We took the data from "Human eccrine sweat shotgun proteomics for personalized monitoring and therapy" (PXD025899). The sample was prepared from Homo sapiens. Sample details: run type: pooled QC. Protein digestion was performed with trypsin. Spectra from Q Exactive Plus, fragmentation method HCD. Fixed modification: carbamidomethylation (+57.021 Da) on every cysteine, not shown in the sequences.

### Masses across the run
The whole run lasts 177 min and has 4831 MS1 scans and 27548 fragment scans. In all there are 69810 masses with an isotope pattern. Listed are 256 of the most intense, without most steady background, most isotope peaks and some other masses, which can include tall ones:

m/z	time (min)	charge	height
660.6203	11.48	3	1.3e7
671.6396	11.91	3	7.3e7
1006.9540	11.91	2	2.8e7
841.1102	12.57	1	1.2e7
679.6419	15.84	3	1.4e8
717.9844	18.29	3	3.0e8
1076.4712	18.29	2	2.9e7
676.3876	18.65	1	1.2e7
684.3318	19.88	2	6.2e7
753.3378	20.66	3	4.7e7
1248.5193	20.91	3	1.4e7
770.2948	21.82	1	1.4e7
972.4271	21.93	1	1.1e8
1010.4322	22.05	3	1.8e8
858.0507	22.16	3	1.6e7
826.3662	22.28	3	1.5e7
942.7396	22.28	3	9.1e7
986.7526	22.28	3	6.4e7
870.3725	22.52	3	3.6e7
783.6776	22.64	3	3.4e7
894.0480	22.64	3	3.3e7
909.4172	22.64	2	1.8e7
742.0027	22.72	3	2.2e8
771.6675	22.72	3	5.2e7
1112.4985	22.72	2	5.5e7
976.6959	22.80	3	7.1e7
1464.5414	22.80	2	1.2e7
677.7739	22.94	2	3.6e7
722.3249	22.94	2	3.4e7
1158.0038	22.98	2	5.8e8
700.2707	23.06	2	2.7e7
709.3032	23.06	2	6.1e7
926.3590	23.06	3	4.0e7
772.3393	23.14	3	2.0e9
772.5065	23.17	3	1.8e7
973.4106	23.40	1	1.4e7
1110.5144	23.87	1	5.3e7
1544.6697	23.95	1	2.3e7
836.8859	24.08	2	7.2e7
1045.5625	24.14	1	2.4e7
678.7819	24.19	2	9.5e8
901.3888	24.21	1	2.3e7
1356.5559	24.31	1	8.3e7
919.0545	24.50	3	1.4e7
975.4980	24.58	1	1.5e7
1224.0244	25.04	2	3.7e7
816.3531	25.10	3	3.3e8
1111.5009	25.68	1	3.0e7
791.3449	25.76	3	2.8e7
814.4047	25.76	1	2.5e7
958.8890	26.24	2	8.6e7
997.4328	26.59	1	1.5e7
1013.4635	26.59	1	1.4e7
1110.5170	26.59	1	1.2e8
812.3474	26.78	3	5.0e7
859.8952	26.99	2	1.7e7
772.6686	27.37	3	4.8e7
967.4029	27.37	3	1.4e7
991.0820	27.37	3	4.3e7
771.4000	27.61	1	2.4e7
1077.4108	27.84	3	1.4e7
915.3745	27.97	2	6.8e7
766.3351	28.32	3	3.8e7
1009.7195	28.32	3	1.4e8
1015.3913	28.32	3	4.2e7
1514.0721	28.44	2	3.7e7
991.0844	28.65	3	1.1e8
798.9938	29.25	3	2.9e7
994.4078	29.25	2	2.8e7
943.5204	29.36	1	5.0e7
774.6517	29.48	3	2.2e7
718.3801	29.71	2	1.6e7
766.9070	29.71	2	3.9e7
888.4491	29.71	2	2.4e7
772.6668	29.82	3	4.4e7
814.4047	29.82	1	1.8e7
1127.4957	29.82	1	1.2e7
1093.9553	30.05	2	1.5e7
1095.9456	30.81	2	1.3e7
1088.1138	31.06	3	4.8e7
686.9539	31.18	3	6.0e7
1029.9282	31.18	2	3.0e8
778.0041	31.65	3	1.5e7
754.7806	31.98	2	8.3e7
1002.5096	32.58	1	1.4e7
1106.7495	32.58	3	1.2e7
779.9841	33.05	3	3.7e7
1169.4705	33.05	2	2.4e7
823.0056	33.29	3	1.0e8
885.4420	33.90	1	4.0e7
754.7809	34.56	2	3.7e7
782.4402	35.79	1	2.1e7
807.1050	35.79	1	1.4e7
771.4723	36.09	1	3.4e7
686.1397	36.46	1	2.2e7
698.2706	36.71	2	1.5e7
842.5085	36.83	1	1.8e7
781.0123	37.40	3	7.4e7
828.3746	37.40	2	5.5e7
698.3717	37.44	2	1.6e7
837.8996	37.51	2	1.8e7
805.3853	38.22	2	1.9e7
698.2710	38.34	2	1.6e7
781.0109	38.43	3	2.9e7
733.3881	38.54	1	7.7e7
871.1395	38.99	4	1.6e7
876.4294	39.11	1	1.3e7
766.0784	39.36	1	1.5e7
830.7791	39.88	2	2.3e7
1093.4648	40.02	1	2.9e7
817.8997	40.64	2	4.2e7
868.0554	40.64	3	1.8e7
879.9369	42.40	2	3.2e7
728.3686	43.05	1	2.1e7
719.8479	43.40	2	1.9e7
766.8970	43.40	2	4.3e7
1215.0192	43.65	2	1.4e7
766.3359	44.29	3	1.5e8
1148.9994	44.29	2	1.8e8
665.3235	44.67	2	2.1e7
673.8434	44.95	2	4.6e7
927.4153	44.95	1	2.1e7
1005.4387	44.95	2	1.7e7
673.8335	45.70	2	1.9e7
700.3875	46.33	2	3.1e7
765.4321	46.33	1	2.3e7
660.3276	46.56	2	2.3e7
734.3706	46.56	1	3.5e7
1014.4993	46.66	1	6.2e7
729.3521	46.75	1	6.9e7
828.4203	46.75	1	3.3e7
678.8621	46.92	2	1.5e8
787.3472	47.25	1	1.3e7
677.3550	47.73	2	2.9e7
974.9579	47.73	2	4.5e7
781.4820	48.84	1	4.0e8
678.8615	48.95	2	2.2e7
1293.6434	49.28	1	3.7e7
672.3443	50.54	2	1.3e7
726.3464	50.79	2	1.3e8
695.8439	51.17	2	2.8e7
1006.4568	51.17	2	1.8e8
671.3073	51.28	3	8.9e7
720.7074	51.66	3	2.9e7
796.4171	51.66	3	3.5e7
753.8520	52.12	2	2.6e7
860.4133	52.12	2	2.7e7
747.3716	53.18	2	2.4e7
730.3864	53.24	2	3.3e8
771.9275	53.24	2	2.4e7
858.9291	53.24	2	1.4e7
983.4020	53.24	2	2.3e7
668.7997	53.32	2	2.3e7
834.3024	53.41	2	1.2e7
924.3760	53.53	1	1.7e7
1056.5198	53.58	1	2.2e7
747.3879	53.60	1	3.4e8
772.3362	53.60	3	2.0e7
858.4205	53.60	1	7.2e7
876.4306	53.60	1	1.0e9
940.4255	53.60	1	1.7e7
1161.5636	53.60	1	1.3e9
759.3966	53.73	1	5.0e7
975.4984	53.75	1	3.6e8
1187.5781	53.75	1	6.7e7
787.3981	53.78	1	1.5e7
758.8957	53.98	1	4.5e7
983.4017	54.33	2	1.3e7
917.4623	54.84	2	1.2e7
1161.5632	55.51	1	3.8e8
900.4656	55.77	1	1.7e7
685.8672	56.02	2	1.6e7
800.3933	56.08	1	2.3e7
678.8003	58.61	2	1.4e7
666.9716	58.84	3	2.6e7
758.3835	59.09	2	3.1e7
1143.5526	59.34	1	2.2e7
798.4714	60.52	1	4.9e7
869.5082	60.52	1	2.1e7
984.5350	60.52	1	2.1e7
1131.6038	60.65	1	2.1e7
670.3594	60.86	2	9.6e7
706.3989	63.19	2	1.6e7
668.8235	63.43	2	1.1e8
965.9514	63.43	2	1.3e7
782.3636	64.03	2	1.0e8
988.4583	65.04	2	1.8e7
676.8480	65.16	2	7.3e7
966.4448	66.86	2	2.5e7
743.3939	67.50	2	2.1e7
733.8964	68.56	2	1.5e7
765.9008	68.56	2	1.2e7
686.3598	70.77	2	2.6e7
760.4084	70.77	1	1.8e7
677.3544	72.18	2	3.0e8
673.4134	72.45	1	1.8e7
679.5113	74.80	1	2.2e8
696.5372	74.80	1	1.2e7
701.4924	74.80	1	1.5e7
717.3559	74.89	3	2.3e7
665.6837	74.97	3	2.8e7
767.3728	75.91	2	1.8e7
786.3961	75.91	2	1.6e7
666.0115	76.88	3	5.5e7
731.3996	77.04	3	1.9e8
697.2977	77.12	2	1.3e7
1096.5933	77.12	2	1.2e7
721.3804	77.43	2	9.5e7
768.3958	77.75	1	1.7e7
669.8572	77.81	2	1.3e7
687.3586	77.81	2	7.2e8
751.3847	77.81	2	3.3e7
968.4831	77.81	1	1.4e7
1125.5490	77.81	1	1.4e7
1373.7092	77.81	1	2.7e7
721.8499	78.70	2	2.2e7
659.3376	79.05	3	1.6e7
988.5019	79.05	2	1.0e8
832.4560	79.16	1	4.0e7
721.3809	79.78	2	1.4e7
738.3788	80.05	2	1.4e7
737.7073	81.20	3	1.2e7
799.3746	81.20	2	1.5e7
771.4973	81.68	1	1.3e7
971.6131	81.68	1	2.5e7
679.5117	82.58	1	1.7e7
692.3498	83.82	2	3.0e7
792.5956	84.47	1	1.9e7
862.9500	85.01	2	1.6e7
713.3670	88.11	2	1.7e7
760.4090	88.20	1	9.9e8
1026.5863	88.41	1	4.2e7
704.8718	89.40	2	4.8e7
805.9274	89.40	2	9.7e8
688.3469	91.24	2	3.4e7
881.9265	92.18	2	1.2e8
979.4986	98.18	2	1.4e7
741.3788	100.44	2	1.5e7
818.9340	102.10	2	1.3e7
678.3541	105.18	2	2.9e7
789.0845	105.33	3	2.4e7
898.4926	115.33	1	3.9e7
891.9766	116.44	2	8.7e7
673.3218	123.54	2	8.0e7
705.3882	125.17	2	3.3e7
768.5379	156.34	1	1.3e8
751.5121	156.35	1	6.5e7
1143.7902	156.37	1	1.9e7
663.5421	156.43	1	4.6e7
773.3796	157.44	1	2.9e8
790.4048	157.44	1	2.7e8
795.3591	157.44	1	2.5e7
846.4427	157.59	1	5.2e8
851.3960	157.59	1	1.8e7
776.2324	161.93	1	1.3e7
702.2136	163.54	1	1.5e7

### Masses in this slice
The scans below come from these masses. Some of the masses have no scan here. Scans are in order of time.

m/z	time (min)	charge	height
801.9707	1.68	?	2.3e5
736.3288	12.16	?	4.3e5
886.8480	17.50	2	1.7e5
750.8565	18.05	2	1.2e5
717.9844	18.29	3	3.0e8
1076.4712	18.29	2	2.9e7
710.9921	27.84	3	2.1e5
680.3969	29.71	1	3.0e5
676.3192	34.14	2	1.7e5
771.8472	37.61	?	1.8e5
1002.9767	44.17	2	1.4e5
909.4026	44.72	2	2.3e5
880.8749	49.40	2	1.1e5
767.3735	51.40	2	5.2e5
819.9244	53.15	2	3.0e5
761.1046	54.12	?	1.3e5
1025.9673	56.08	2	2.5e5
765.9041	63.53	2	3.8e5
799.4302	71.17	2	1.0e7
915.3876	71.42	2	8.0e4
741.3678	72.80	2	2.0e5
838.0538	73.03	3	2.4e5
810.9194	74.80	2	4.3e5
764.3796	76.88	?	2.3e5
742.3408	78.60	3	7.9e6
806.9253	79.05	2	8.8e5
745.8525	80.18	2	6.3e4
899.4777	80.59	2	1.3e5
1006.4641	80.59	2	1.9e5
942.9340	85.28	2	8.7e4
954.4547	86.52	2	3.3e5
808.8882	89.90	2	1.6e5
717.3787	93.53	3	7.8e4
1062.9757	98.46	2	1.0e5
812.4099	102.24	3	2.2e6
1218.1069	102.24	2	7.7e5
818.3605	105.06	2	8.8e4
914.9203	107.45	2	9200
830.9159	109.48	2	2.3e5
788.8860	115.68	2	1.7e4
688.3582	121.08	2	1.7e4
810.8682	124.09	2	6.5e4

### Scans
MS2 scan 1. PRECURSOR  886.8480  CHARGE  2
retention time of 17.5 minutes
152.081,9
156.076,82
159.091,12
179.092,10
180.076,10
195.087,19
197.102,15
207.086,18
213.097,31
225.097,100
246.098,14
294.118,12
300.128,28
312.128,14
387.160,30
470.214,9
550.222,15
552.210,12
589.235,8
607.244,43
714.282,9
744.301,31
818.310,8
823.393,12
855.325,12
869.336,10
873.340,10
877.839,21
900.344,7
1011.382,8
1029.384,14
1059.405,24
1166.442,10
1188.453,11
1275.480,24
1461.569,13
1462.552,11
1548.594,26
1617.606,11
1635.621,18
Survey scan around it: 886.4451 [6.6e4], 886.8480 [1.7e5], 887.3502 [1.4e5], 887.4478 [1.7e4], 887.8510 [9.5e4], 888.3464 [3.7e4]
Candidates: {"HSSWSEGEEHGYSSGH": "near certain"}
Peak assignments: 156.08 is y1, 159.09 is imm W, 195.09 is y2-18, 197.10 is a2, 207.09 is b2-18, 213.10 is y2, 225.10 is b2, 294.12 is b3-18, 300.13 is y3, 312.13 is b3, 387.16 is y4, 550.22 is y5, 589.24 is y6-18, 607.24 is y6, 714.28 is b6, 744.30 is y7, 818.31 is y15^2, 855.33 is y8-18, 873.34 is y8, 877.84 is prec-18^2, 900.34 is b8, 1011.38 is b9-18, 1029.38 is b9, 1059.41 is y10, 1166.44 is b10, 1188.45 is y11, 1275.48 is y12, 1461.57 is y13, 1548.59 is y14, 1617.61 is b15, 1635.62 is y15

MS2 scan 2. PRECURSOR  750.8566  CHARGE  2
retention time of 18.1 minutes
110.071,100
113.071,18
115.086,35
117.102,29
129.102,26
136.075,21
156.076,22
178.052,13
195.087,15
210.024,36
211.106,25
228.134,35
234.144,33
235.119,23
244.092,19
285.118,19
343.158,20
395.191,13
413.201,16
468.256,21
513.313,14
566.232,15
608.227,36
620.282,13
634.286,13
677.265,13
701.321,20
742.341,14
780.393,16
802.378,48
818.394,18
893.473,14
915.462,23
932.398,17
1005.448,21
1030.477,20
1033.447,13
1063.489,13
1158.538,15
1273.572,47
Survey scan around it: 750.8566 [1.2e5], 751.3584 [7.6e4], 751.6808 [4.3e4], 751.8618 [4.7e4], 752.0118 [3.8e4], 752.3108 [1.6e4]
Candidates: {"VQDQDLPNTPHSK + a sodium ion in place of a proton (+21.982 Da) (site open)": "very likely"}
Peak assignments: 110.07 is imm H, 129.10 is y1-18, 211.11 is b2-17, 228.13 is b2, 234.14 is y2, 235.12 is int(PH), 244.09 is int(QD), 343.16 is b3, 468.26 is y4, 608.23 is b5, 634.29 is b11^2, 701.32 is y12^2, 742.34 is prec-17^2, 780.39 is y7, 893.47 is y8, 932.40 is b8, 1005.45 is a9, 1030.48 is y9, 1033.45 is b9, 1158.54 is y10, 1273.57 is y11

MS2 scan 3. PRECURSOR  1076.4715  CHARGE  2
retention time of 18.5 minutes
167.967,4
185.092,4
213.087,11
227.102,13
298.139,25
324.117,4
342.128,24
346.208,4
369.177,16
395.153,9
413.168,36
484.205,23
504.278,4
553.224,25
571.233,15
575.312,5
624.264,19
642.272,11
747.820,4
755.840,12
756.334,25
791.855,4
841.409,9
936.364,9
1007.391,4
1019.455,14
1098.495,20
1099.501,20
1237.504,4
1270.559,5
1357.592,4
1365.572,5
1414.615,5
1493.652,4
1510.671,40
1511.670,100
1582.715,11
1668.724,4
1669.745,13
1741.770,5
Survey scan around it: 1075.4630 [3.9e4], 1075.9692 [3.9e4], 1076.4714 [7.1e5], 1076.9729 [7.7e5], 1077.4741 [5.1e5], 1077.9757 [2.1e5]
Candidates: {"DPEAASAPGSGNPCHEASAAQK": "near certain"}
Peak assignments: 185.09 is a2, 213.09 is b2, 227.10 is int(PE), 298.14 is int(PEA), 324.12 is b3-18, 342.13 is b3, 346.21 is y3, 369.18 is int(PEAA), 395.15 is b4-18, 413.17 is b4, 484.21 is b5, 504.28 is y5, 553.22 is b6-18, 571.23 is b6, 575.31 is y6, 624.26 is b7-18, 642.27 is b7, 755.84 is y15^2, 841.41 is y8, 1098.50 is y10, 1099.50 is y10 13C, 1493.65 is y15-17, 1510.67 is y15, 1668.72 is y17

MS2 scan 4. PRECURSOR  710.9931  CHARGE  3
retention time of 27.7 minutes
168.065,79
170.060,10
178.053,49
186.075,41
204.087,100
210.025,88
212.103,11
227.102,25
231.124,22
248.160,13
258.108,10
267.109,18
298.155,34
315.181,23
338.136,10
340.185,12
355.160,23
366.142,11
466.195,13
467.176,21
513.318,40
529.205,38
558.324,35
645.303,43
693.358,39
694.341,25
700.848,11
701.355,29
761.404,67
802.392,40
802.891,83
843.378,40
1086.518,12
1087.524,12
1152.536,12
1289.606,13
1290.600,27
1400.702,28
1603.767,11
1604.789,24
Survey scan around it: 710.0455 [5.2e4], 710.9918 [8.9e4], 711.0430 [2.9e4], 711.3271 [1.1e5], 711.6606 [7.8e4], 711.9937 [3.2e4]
Candidates: {"WKHEFDPN(+730.26)VTK": "very likely"}
Peak assignments: 168.07 is HexNAc-2H2O, 186.08 is HexNAc-H2O, 204.09 is HexNAc, 248.16 is y2, 298.16 is b2-17, 315.18 is b2, 366.14 is HexHexNAc, 529.21 is int(HEFD), 558.32 is y5, 700.85 is Y0^2, 802.39 is Y1^2, 843.38 is b6, 1086.52 is y9, 1087.52 is y9 13C, 1400.70 is Y0, 1603.77 is Y1

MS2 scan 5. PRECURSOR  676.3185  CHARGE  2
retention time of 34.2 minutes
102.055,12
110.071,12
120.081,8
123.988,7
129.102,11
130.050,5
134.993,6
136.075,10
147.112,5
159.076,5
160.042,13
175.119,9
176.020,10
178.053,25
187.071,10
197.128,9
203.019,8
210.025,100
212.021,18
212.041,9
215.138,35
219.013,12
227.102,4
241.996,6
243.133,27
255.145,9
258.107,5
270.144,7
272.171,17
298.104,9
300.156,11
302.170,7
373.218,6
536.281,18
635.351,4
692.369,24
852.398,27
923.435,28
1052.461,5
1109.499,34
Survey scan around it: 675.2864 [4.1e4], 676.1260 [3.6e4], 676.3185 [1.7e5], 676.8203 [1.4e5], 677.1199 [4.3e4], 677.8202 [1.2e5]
Candidates: {"LEGEACGVYTPR": "near certain"}
Peak assignments: 102.06 is imm E, 136.08 is imm Y, 159.08 is int(EG-28), 175.12 is y1, 187.07 is int(EG), 215.14 is a2, 243.13 is b2, 255.15 is y2-17, 258.11 is int(GEA), 272.17 is y2, 300.16 is b3, 373.22 is y3, 536.28 is y4, 635.35 is y5, 692.37 is y6, 852.40 is y7, 923.44 is y8, 1109.50 is y10

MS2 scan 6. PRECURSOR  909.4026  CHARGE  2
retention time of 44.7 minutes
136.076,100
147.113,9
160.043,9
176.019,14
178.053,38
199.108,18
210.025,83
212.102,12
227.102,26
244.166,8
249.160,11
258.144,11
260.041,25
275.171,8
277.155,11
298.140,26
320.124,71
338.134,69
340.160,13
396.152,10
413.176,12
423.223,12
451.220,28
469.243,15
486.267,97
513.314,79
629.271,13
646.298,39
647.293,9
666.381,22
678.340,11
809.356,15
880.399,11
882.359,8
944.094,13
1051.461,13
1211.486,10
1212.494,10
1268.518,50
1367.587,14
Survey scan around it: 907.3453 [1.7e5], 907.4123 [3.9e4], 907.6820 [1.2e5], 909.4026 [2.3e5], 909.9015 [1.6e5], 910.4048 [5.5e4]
Candidates: {"SSYLVGCGNAYCPNQK": "near certain"}
Peak assignments: 136.08 is imm Y, 147.11 is y1, 212.10 is int(PN), 249.16 is int(YL-28), 258.14 is y2-17, 275.17 is y2, 277.16 is int(YL), 320.12 is b3-18, 338.13 is b3, 340.16 is int(PNQ), 423.22 is a4, 451.22 is b4, 469.24 is y4-17, 486.27 is y4, 629.27 is y5-17, 646.30 is y5, 809.36 is y6, 880.40 is y7, 1051.46 is y9, 1211.49 is y10, 1212.49 is y10 13C, 1268.52 is y11, 1367.59 is y12

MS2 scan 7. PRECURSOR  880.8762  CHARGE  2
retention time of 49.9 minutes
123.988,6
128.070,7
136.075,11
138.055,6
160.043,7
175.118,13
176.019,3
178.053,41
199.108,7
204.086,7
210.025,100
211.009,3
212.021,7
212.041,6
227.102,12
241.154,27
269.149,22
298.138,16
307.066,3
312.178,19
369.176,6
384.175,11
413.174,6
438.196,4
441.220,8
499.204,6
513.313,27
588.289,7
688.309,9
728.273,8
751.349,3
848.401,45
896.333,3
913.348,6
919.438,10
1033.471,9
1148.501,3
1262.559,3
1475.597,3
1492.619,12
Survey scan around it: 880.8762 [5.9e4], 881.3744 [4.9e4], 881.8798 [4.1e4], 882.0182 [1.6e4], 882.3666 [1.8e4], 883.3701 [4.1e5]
Candidates: {"(+26.02)-IEDDNDNAPYFEHR": "likely"}
Peak assignments: 136.08 is imm Y, 175.12 is y1, 241.15 is a2, 269.15 is b2, 312.18 is y2, 384.18 is b3, 441.22 is y3, 499.20 is b4, 588.29 is y4, 728.27 is b6, 751.35 is y5, 848.40 is y6, 896.33 is b8-17, 913.35 is b8, 919.44 is y7, 1033.47 is y8, 1148.50 is y9, 1262.56 is y10, 1475.60 is y12-17, 1492.62 is y12

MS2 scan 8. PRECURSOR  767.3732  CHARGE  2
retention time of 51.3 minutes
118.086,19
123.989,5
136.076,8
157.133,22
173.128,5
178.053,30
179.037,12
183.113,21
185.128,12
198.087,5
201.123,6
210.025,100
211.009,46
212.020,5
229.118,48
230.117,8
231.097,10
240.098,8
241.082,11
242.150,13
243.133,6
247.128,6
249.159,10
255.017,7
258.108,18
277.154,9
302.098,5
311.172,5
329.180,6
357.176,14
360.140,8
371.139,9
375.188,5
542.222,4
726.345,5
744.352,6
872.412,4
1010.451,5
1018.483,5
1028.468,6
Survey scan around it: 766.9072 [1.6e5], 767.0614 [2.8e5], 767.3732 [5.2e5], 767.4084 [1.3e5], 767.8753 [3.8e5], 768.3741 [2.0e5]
Candidates: {"AIGSASEGAQSSLQEV": "near certain"}
Peak assignments: 118.09 is y1, 157.13 is a2, 185.13 is b2, 229.12 is y2-18, 240.10 is int(EGA-18), 242.15 is b3, 247.13 is y2, 258.11 is int(EGA), 311.17 is b4-18, 329.18 is b4, 357.18 is y3-18, 375.19 is y3, 726.35 is b9-18, 744.35 is b9, 872.41 is b10, 1028.47 is b12-18

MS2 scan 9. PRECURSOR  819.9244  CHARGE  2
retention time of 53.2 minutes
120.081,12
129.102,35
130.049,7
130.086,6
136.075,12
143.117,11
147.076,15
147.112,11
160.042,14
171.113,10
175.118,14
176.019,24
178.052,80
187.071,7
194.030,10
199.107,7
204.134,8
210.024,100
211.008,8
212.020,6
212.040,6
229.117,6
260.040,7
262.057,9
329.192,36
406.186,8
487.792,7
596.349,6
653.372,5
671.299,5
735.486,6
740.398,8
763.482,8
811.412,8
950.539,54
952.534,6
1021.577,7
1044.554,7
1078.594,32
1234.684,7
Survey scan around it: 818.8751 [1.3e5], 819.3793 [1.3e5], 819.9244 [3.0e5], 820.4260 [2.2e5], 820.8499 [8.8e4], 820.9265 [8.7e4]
Candidates: {"SSETGVGAPISGPGIPGR": "near certain"}
Peak assignments: 147.08 is a2, 175.12 is y1, 329.19 is y3, 596.35 is y6, 653.37 is y7, 671.30 is b8-18, 740.40 is y8, 811.41 is prec-17^2, 950.54 is y10, 1021.58 is y11, 1078.59 is y12, 1234.68 is y14

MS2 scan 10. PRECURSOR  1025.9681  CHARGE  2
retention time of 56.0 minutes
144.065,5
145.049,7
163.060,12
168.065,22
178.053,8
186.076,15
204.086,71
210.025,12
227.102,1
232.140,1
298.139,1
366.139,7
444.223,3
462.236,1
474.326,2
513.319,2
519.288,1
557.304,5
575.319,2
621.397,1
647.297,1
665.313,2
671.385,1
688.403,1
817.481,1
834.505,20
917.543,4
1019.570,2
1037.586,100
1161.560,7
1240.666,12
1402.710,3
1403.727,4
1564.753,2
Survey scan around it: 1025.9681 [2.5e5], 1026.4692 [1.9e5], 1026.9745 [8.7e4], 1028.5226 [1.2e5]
Candidates: {"VN(+1216.42)FTILK": "very likely"}
Peak assignments: 144.07 is HexNAc fragment, 168.07 is HexNAc-2H2O, 186.08 is HexNAc-H2O, 204.09 is HexNAc, 366.14 is HexHexNAc, 444.22 is b4-18, 462.24 is b4, 474.33 is y4, 557.30 is b5-18, 575.32 is b5, 621.40 is y5, 688.40 is b6, 834.51 is Y0, 1037.59 is Y1, 1240.67 is Y2, 1402.71 is Y3

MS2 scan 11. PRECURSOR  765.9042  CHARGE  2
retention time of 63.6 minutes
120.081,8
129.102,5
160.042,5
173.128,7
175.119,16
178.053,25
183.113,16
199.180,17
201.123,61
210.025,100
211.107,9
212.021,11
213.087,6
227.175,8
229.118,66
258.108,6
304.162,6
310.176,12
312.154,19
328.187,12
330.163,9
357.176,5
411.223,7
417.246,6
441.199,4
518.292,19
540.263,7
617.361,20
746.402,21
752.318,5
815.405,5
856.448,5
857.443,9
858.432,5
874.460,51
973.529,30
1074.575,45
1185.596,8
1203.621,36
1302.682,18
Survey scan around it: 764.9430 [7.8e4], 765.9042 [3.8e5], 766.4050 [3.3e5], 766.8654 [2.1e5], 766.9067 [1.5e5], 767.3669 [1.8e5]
Candidates: {"EVVETVQEVTLER": "near certain"}
Peak assignments: 175.12 is y1, 201.12 is a2, 211.11 is b2-18, 229.12 is b2, 258.11 is int(QE), 304.16 is y2, 310.18 is b3-18, 312.15 is int(VET-18), 328.19 is b3, 330.16 is int(VET), 357.18 is int(VQE), 417.25 is y3, 518.29 is y4, 540.26 is b5-18, 617.36 is y5, 746.40 is y6, 856.45 is y7-18, 857.44 is y7-17, 874.46 is y7, 973.53 is y8, 1074.58 is y9, 1203.62 is y10, 1302.68 is y11

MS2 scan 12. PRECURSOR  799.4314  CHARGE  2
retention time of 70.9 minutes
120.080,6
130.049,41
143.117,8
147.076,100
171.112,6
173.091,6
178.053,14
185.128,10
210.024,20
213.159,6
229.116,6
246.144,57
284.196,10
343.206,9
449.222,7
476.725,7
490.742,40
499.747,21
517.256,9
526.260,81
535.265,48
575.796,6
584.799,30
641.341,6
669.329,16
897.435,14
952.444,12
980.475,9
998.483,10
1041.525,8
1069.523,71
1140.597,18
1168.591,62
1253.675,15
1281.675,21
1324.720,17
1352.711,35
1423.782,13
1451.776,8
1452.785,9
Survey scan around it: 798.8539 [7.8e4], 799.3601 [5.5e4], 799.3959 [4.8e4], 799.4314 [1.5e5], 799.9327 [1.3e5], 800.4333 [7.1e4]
Candidates: {"SVRPNDEVTAVLAVQ": "near certain"}
Peak assignments: 130.05 is y1-17, 143.12 is int(AV-28), 147.08 is y1, 171.11 is int(AV), 173.09 is int(TA), 185.13 is int(LA), 213.16 is int(VL), 229.12 is y2-17, 246.14 is y2, 284.20 is int(AVL), 343.21 is b3, 449.22 is b8^2, 490.74 is b9-18^2, 499.75 is b9^2, 526.26 is b10-18^2, 535.27 is b10^2, 575.80 is b11-18^2, 584.80 is b11^2, 641.34 is b12^2, 669.33 is b6, 897.44 is b8, 980.48 is b9-18, 998.48 is b9, 1041.53 is a10, 1069.52 is b10, 1140.60 is a11, 1168.59 is b11, 1253.68 is a12, 1281.68 is b12, 1324.72 is a13, 1352.71 is b13, 1423.78 is a14, 1451.78 is b14, 1452.79 is b14 13C

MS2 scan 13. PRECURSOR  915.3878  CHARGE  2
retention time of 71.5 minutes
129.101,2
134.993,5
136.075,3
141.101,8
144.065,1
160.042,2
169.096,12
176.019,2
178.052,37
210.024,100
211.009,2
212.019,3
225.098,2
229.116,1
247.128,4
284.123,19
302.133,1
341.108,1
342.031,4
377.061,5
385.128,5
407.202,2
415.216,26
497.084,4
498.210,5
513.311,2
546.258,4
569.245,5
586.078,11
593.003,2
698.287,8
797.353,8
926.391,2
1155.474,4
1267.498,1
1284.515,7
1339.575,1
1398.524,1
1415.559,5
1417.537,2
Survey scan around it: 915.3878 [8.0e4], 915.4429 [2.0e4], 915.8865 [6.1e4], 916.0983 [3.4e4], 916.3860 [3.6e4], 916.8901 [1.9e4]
Candidates: {"SHCIAEVENDEMPADL": "near certain"}
Peak assignments: 225.10 is b2, 229.12 is y2-18, 247.13 is y2, 284.12 is int(PAD), 385.13 is b3, 415.22 is y4, 498.21 is b4, 546.26 is y5, 569.25 is b5, 698.29 is b6, 797.35 is b7, 926.39 is b8, 1155.47 is b10, 1267.50 is b11-17, 1284.52 is b11, 1398.52 is b12-17, 1415.56 is b12

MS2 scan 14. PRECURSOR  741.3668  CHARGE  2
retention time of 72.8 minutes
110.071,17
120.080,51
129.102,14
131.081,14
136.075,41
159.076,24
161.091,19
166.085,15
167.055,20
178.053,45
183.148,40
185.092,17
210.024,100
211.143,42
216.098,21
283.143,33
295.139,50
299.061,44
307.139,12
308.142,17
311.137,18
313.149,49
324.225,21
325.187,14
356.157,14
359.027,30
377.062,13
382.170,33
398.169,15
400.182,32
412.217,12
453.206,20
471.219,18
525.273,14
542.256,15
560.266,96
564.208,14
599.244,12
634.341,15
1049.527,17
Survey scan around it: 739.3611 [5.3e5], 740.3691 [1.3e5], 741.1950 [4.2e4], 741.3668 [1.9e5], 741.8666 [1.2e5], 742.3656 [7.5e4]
Candidates: {"YFSSNPIIPSQSAA": "very likely"}
Peak assignments: 120.08 is imm F, 136.08 is imm Y, 161.09 is y2, 283.14 is a2, 295.14 is int(PSQ-18), 311.14 is b2, 313.15 is int(PSQ), 324.23 is int(PII), 325.19 is int(NPI), 398.17 is b3, 400.18 is int(PSQS), 412.22 is int(SNPI), 471.22 is int(PSQSA), 542.26 is y6-18, 560.27 is y6, 599.24 is b5

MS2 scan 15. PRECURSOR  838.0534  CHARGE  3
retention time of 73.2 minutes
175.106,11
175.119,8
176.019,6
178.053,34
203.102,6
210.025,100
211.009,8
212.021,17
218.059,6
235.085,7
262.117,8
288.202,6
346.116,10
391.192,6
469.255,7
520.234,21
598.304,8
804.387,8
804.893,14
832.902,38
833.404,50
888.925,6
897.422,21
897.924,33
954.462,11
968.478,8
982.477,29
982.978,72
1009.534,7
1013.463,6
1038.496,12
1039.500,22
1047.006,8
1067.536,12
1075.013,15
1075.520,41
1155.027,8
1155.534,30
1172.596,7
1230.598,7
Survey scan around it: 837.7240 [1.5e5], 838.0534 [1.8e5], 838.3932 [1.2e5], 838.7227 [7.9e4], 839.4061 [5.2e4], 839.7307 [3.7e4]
Candidates: {"TTCGQ(+0.98)GLEGPWERPPPLDESER": "likely", "TTCGQGLEGPWERPPPLDESER isolated at M+1": "long shot"}
The 1 Da shift has two readings: isotope or deamidation.
Peak assignments (top candidate): 175.11 is a2, 175.12 is y1, 203.10 is b2, 391.19 is y3, 520.23 is y4, 598.30 is y10^2, 804.39 is y13^2, 804.89 is y13^2 13C, 832.90 is y14^2, 833.40 is y14^2 13C, 897.42 is y15^2, 897.92 is y15^2 13C, 982.48 is y17^2, 1038.50 is y18-17^2, 1039.50 is y9, 1047.01 is y18^2, 1075.52 is y19^2, 1155.53 is y20^2

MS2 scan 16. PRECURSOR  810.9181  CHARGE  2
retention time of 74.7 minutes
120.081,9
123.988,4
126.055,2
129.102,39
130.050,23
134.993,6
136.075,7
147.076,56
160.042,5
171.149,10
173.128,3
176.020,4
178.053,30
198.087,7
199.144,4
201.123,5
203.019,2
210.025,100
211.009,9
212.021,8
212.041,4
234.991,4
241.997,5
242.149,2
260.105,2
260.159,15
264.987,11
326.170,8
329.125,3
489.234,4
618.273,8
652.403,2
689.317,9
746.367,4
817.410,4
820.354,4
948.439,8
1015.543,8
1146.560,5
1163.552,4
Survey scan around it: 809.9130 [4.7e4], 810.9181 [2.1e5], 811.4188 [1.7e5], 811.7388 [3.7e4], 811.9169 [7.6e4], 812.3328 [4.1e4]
Candidates: {"VVKPLDYEAMQSLQ": "very likely"}
Peak assignments: 130.05 is y1-17, 136.08 is imm Y, 147.08 is y1, 171.15 is a2, 199.14 is b2, 242.15 is y2-18, 260.16 is y2, 326.17 is int(PLD), 489.23 is int(PLDY), 618.27 is int(PLDYE), 652.40 is b6, 689.32 is int(PLDYEA), 1015.54 is b9

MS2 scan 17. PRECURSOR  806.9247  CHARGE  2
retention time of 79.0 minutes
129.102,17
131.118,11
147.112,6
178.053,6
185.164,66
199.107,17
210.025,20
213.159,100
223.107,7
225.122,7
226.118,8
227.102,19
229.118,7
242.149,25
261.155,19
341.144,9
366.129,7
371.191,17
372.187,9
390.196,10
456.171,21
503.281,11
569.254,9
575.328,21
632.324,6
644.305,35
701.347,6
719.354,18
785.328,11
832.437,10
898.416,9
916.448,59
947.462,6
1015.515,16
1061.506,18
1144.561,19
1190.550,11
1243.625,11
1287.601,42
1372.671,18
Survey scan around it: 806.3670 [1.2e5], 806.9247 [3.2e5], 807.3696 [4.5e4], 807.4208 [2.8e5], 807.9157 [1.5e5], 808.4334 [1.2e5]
Candidates: {"VLLPENDLSEIENK": "near certain"}
Peak assignments: 129.10 is y1-18, 147.11 is y1, 185.16 is a2, 199.11 is int(PE-28), 213.16 is b2, 227.10 is int(PE), 229.12 is int(DL), 261.16 is y2, 341.14 is int(PEN), 372.19 is y3-18, 390.20 is y3, 456.17 is int(PEND), 503.28 is y4, 569.25 is int(PENDL), 632.32 is y5, 644.31 is y11^2, 701.35 is y6-18, 719.35 is y6, 832.44 is y7, 947.46 is y8, 1061.51 is y9, 1190.55 is y10, 1287.60 is y11

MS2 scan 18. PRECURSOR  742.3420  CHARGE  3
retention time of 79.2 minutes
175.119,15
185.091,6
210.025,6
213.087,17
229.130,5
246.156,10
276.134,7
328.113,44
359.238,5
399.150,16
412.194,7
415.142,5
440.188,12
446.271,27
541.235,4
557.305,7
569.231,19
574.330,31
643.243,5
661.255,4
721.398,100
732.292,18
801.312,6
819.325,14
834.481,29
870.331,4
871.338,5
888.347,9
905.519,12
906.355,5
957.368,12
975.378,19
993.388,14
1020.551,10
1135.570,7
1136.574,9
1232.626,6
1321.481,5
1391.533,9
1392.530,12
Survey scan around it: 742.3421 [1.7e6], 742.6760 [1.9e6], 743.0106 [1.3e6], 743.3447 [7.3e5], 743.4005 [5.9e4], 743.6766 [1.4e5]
Candidates: {"SGSAHEYSSSPDDAIFQSLAR": "near certain"}
Peak assignments: 175.12 is y1, 185.09 is int(SP), 213.09 is int(PD), 229.13 is y2-17, 246.16 is y2, 276.13 is int(FQ), 328.11 is int(PDD), 359.24 is y3, 399.15 is int(PDDA), 412.19 is a5, 415.14 is int(SPDD), 440.19 is b5, 446.27 is y4, 541.24 is a6, 557.31 is y5-17, 569.23 is b6, 574.33 is y5, 721.40 is y6, 732.29 is b7, 801.31 is b8-18, 819.33 is b8, 834.48 is y7, 888.35 is b9-18, 905.52 is y8, 906.36 is b9, 975.38 is b10-18, 993.39 is b10, 1020.55 is y9, 1135.57 is y10, 1136.57 is y10 13C, 1232.63 is y11, 1391.53 is b14, 1392.53 is b14 13C

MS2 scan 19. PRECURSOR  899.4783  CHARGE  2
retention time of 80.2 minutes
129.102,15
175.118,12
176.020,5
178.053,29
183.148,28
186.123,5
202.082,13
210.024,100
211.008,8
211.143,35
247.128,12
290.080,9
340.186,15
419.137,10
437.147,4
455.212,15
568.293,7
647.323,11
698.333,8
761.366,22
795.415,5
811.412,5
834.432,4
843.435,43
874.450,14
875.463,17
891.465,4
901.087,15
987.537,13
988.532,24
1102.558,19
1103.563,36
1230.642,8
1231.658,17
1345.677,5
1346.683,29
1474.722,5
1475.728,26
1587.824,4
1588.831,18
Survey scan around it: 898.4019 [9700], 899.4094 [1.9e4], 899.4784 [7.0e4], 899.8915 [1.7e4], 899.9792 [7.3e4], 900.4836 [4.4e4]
Candidates: {"IPIEDKDLINTANWR": "near certain"}
Peak assignments: 175.12 is y1, 183.15 is a2, 211.14 is b2, 340.19 is int(PIE), 455.21 is int(PIED), 568.29 is b5, 647.32 is y5, 698.33 is int(PIEDKD), 761.37 is y6, 811.41 is b7, 874.45 is y7, 987.54 is y8, 1102.56 is y9, 1230.64 is y10, 1345.68 is y11, 1474.72 is y12

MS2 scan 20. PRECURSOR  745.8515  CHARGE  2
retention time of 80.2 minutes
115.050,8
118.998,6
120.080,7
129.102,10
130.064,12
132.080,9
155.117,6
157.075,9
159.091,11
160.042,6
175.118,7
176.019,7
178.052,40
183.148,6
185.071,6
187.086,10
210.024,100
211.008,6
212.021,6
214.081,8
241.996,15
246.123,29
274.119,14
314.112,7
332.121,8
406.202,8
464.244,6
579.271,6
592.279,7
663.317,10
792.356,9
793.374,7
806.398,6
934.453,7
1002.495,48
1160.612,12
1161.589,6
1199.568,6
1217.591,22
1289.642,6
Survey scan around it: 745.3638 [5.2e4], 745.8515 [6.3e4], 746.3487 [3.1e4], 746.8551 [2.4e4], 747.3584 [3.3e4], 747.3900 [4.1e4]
Candidates: {"SWGGTPIEAWSSGR": "near certain"}
Peak assignments: 159.09 is imm W, 175.12 is y1, 246.12 is a2, 274.12 is b2, 406.20 is y4, 592.28 is y5, 663.32 is y6, 792.36 is y7, 1002.50 is y9, 1199.57 is y12-18, 1217.59 is y12

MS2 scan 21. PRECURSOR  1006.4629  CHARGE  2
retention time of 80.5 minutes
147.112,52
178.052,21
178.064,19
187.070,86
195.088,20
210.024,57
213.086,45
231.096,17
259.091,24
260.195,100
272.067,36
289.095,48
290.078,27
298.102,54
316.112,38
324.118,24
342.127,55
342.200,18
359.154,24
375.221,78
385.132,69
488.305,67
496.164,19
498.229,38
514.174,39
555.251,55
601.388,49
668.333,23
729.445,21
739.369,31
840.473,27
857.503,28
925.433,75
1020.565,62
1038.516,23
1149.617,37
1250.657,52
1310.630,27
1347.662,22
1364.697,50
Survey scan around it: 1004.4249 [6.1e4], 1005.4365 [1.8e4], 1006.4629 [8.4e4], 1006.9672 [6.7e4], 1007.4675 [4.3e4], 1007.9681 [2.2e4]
Candidates: {"ETECQNTEYQQLLDIK": "near certain"}
Peak assignments: 147.11 is y1, 213.09 is b2-18, 231.10 is b2, 260.20 is y2, 272.07 is int(EC-18), 289.10 is int(CQ), 290.08 is int(EC), 342.13 is b3-18, 342.20 is int(LLD), 375.22 is y3, 488.31 is y4, 601.39 is y5, 729.45 is y6, 840.47 is y7-17, 857.50 is y7, 1020.57 is y8, 1149.62 is y9, 1250.66 is y10, 1347.66 is y11-17, 1364.70 is y11

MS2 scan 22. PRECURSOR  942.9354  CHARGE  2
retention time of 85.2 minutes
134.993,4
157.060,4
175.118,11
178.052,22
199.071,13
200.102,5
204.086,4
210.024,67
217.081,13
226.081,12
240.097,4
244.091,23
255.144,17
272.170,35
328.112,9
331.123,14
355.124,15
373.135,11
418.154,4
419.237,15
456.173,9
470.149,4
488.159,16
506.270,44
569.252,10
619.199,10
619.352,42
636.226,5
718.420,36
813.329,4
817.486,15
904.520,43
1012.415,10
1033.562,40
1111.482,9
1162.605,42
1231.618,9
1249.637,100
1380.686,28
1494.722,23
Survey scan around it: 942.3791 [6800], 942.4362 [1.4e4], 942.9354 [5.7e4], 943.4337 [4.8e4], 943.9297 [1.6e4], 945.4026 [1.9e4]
Candidates: {"SSSENMSEESVVLSFPR": "near certain"}
Peak assignments: 157.06 is b2-18, 175.12 is y1, 199.07 is int(SE-18), 217.08 is int(SE), 244.09 is b3-18, 255.14 is y2-17, 272.17 is y2, 331.12 is int(SEN), 373.14 is b4-18, 418.15 is int(SSEN), 419.24 is y3, 488.16 is b5-17, 506.27 is y4, 619.20 is b6-17, 619.35 is y5, 636.23 is b6, 718.42 is y6, 817.49 is y7, 904.52 is y8, 1033.56 is y9, 1162.61 is y10, 1231.62 is y11-18, 1249.64 is y11, 1380.69 is y12, 1494.72 is y13

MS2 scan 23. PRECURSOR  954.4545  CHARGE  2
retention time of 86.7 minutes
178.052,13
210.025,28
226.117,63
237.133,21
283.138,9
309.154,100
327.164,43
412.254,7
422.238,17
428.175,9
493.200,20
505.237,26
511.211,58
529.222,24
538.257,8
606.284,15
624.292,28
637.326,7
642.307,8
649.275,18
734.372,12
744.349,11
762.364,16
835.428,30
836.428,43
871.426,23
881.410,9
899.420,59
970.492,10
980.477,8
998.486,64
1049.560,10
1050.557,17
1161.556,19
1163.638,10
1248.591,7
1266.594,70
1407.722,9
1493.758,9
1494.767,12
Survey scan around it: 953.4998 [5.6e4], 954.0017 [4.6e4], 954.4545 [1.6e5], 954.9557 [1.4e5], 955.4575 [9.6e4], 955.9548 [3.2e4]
Candidates: {"DSPQTIPTYTDALHVYS": "very likely"}
Peak assignments: 309.15 is int(PQT-18), 327.16 is int(PQT), 428.18 is b4, 505.24 is y4, 511.21 is b5-18, 529.22 is b5, 624.29 is b6-18, 642.31 is b6, 649.28 is int(PTYTDA), 1248.59 is y11-18, 1266.59 is y11

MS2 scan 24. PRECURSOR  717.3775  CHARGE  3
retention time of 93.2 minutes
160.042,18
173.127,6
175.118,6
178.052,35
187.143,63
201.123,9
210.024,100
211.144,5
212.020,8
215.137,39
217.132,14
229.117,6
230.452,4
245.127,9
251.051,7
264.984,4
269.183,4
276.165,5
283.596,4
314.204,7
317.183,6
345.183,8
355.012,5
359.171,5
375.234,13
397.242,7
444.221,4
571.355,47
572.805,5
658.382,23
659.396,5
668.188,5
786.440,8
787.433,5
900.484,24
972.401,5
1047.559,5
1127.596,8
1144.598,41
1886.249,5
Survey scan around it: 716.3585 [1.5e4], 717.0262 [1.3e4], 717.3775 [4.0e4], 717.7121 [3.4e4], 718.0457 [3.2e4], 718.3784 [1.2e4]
Candidates: {"TLVTVEAEYPFNQSPVVTR": "near certain"}
Peak assignments: 173.13 is int(VT-28), 175.12 is y1, 187.14 is a2, 201.12 is int(VT), 215.14 is b2, 217.13 is int(PF-28), 229.12 is int(VE), 245.13 is int(PF), 276.17 is y2, 314.20 is b3, 359.17 is int(PFN), 375.23 is y3, 397.24 is b4-18, 571.36 is y5, 572.81 is y10^2, 658.38 is y6, 786.44 is y7, 900.48 is y8, 1047.56 is y9, 1144.60 is y10

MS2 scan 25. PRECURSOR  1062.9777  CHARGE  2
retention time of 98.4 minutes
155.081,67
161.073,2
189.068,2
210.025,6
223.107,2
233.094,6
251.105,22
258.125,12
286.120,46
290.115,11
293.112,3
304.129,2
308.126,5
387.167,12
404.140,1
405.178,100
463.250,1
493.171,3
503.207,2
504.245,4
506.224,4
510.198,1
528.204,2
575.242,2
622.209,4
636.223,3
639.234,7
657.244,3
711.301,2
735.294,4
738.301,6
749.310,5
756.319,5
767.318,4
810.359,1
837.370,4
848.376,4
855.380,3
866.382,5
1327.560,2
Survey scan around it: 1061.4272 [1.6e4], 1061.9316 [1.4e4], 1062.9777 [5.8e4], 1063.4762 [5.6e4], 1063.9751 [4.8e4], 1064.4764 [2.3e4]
Candidates: {"SYGGYEVVGGSSDSYLVPGMT": "very likely"}
Peak assignments: 155.08 is int(PG), 161.07 is int(GM-28), 189.07 is int(GM), 223.11 is a2, 233.09 is b2-18, 251.11 is b2, 286.12 is int(PGM), 290.12 is b3-18, 293.11 is int(YE), 308.13 is b3, 387.17 is y4-18, 405.18 is y4, 463.25 is int(SYLV), 504.25 is y5, 510.20 is b5-18, 528.20 is b5, 639.23 is b6-18, 657.24 is b6, 738.30 is b7-18, 756.32 is b7, 837.37 is b8-18, 855.38 is b8, 1327.56 is b14-18

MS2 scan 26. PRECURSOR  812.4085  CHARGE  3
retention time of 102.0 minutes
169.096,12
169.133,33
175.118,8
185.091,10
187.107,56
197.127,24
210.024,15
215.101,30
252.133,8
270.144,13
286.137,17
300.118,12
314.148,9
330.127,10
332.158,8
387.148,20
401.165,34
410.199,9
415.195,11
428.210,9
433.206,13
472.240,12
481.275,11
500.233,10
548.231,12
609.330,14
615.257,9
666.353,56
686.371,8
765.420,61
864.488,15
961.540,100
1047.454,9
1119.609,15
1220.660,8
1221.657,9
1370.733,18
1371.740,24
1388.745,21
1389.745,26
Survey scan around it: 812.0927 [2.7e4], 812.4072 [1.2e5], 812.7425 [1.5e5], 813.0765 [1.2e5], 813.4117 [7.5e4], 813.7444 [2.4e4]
Candidates: {"DVDGLDPSFTPATGTPVVGGLTYR": "near certain"}
Peak assignments: 169.10 is int(PA), 169.13 is int(PV-28), 175.12 is y1, 185.09 is int(PS), 187.11 is a2, 197.13 is int(PV), 215.10 is b2, 252.13 is int(TPA-18), 270.14 is int(TPA), 286.14 is int(DGL), 300.12 is int(DPS), 314.15 is int(PSF-18), 330.13 is b3, 332.16 is int(PSF), 387.15 is b4, 401.17 is int(DGLD), 428.21 is int(PATGT), 433.21 is int(PSFT), 472.24 is a5, 481.28 is y9^2, 500.23 is b5, 609.33 is y5, 615.26 is b6, 666.35 is y6, 765.42 is y7, 864.49 is y8, 961.54 is y9, 1047.45 is b10, 1119.61 is y11, 1220.66 is y12, 1221.66 is y12 13C, 1370.73 is y14-18, 1371.74 is y14-18 13C, 1388.75 is y14, 1389.75 is y14 13C

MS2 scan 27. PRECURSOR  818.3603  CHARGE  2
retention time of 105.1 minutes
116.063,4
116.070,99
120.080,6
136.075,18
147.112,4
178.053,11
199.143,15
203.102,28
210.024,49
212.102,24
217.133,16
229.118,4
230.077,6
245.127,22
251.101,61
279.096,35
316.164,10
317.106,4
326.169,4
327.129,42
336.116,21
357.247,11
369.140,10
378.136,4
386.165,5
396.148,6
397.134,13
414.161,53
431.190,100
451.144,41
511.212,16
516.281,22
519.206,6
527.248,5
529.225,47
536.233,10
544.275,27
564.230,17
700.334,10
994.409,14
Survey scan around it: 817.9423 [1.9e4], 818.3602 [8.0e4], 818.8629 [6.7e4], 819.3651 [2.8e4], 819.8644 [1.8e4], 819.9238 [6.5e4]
Candidates: {"DYGDLPFADIPNDSP": "near certain"}
Peak assignments: 116.07 is y1, 120.08 is imm F, 136.08 is imm Y, 203.10 is y2, 212.10 is int(PN), 217.13 is int(PF-28), 229.12 is int(DL), 230.08 is int(ND), 245.13 is int(PF), 251.10 is a2, 279.10 is b2, 316.16 is int(PFA), 317.11 is int(NDS), 326.17 is int(DLP), 327.13 is int(PND), 336.12 is b3, 414.16 is y4-18, 431.19 is int(PFAD), 451.14 is b4, 511.21 is y5-18, 529.23 is y5, 536.23 is a5, 544.28 is int(PFADI), 564.23 is b5, 994.41 is b9

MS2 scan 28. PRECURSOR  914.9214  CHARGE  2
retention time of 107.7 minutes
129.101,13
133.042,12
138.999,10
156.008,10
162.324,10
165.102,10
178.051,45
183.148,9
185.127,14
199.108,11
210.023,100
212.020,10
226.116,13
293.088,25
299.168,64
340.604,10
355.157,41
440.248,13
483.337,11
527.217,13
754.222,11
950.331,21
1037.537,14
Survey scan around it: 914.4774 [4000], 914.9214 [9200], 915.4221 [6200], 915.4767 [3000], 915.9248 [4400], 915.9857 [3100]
Candidates: {"ALNIPEQLPQWDMCN": "long shot"}
Peak assignments: 133.04 is imm C(cam), 185.13 is b2, 293.09 is y2, 299.17 is b3, 950.33 is y7

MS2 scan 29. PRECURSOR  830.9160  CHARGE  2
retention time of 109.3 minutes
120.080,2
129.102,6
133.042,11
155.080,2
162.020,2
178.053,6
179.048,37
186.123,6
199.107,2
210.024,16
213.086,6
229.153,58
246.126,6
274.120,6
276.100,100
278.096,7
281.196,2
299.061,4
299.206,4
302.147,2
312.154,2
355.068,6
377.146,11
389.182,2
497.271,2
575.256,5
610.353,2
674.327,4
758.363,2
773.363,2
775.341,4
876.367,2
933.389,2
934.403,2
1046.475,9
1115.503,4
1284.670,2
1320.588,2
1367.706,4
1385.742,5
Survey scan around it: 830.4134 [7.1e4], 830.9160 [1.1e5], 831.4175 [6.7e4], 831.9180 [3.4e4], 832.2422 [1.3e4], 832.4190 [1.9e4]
Candidates: {"CIKDEETGLCLLPL": "likely"}
Peak assignments: 133.04 is a1, 229.15 is y2, 246.13 is a2, 274.12 is b2, 876.37 is b7, 933.39 is b8, 1046.48 is b9

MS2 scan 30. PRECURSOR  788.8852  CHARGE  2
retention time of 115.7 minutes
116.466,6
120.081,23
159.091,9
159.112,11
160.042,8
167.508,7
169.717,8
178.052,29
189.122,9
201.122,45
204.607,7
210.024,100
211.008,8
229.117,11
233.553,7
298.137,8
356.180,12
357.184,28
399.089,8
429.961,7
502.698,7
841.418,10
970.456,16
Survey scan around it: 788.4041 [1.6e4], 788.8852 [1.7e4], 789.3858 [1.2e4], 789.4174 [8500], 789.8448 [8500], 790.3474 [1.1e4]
Candidates: {"DLNTFLHEPFSSVA": "likely"}
Peak assignments: 120.08 is imm F, 189.12 is y2, 201.12 is a2, 229.12 is b2, 841.42 is b7, 970.46 is b8

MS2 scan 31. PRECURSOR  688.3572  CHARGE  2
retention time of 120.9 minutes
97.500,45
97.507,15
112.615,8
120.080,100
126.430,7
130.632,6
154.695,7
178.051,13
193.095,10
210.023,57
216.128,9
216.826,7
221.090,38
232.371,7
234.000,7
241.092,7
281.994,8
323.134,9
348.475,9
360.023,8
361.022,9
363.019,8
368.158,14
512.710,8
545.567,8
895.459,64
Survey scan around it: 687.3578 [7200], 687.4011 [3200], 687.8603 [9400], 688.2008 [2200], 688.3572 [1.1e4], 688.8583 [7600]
Candidates: {"GYFLPAEFLYR": "toss-up"}
Peak assignments: 120.08 is imm F, 193.10 is a2, 221.09 is b2, 368.16 is b3, 895.46 is y7

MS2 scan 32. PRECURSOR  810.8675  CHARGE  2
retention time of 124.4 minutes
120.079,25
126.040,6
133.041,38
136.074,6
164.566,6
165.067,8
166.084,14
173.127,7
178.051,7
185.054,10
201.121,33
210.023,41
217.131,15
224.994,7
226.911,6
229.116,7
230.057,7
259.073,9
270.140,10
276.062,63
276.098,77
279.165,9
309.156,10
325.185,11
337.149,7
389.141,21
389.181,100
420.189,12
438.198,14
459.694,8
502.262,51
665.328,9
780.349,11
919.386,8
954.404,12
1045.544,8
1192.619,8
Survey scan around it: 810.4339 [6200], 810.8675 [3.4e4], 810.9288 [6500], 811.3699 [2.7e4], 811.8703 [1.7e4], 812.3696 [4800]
Candidates: {"M(+15.99)QLIYDSSLCDLF": "near certain"}
Peak assignments: 120.08 is imm F, 133.04 is imm C(cam), 136.07 is imm Y, 166.08 is y1, 173.13 is int(SL-28), 201.12 is int(SL), 229.12 is int(DL), 259.07 is b2-17, 276.06 is int(CD), 276.10 is b2, 279.17 is y2, 325.19 is b3-64, 389.14 is int(LCD), 389.18 is b3, 502.26 is b4, 665.33 is b5, 780.35 is b6, 954.40 is b8

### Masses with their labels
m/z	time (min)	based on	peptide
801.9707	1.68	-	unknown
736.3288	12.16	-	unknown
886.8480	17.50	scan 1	HSSWSEGEEHGYSSGH
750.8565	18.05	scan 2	VQDQDLPNTPHSK with a sodium ion in place of a proton (+21.982 Da); the site is not settled
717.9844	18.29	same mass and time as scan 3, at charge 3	DPEAASAPGSGNPCHEASAAQK
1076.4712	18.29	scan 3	DPEAASAPGSGNPCHEASAAQK
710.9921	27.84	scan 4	WKHEFDPN(+730.26)VTK
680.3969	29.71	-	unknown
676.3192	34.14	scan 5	LEGEACGVYTPR
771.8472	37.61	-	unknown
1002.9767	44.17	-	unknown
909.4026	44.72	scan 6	SSYLVGCGNAYCPNQK
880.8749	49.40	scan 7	(+26.02)-IEDDNDNAPYFEHR (uncertain)
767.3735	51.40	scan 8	AIGSASEGAQSSLQEV
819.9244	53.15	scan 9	SSETGVGAPISGPGIPGR
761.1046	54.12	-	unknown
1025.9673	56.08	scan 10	VN(+1216.42)FTILK
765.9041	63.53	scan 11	EVVETVQEVTLER
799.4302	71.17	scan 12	SVRPNDEVTAVLAVQ
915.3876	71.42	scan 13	SHCIAEVENDEMPADL
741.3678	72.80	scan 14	YFSSNPIIPSQSAA
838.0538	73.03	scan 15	TTCGQ(+0.98)GLEGPWERPPPLDESER (uncertain)
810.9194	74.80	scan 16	VVKPLDYEAMQSLQ
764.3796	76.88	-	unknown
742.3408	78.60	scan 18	SGSAHEYSSSPDDAIFQSLAR
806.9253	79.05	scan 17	VLLPENDLSEIENK
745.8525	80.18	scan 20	SWGGTPIEAWSSGR
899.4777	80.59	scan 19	IPIEDKDLINTANWR
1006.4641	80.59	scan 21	ETECQNTEYQQLLDIK
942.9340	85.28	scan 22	SSSENMSEESVVLSFPR
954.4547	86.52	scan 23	DSPQTIPTYTDALHVYS
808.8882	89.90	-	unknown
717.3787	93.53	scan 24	TLVTVEAEYPFNQSPVVTR
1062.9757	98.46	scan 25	SYGGYEVVGGSSDSYLVPGMT
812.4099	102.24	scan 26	DVDGLDPSFTPATGTPVVGGLTYR
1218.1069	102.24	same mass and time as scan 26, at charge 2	DVDGLDPSFTPATGTPVVGGLTYR
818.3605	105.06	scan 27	DYGDLPFADIPNDSP
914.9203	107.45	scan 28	ALNIPEQLPQWDMCN (only a guess)
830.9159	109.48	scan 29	CIKDEETGLCLLPL (uncertain)
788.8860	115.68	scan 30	DLNTFLHEPFSSVA (uncertain)
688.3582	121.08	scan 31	GYFLPAEFLYR (only a guess)
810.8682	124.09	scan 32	M(+15.99)QLIYDSSLCDLF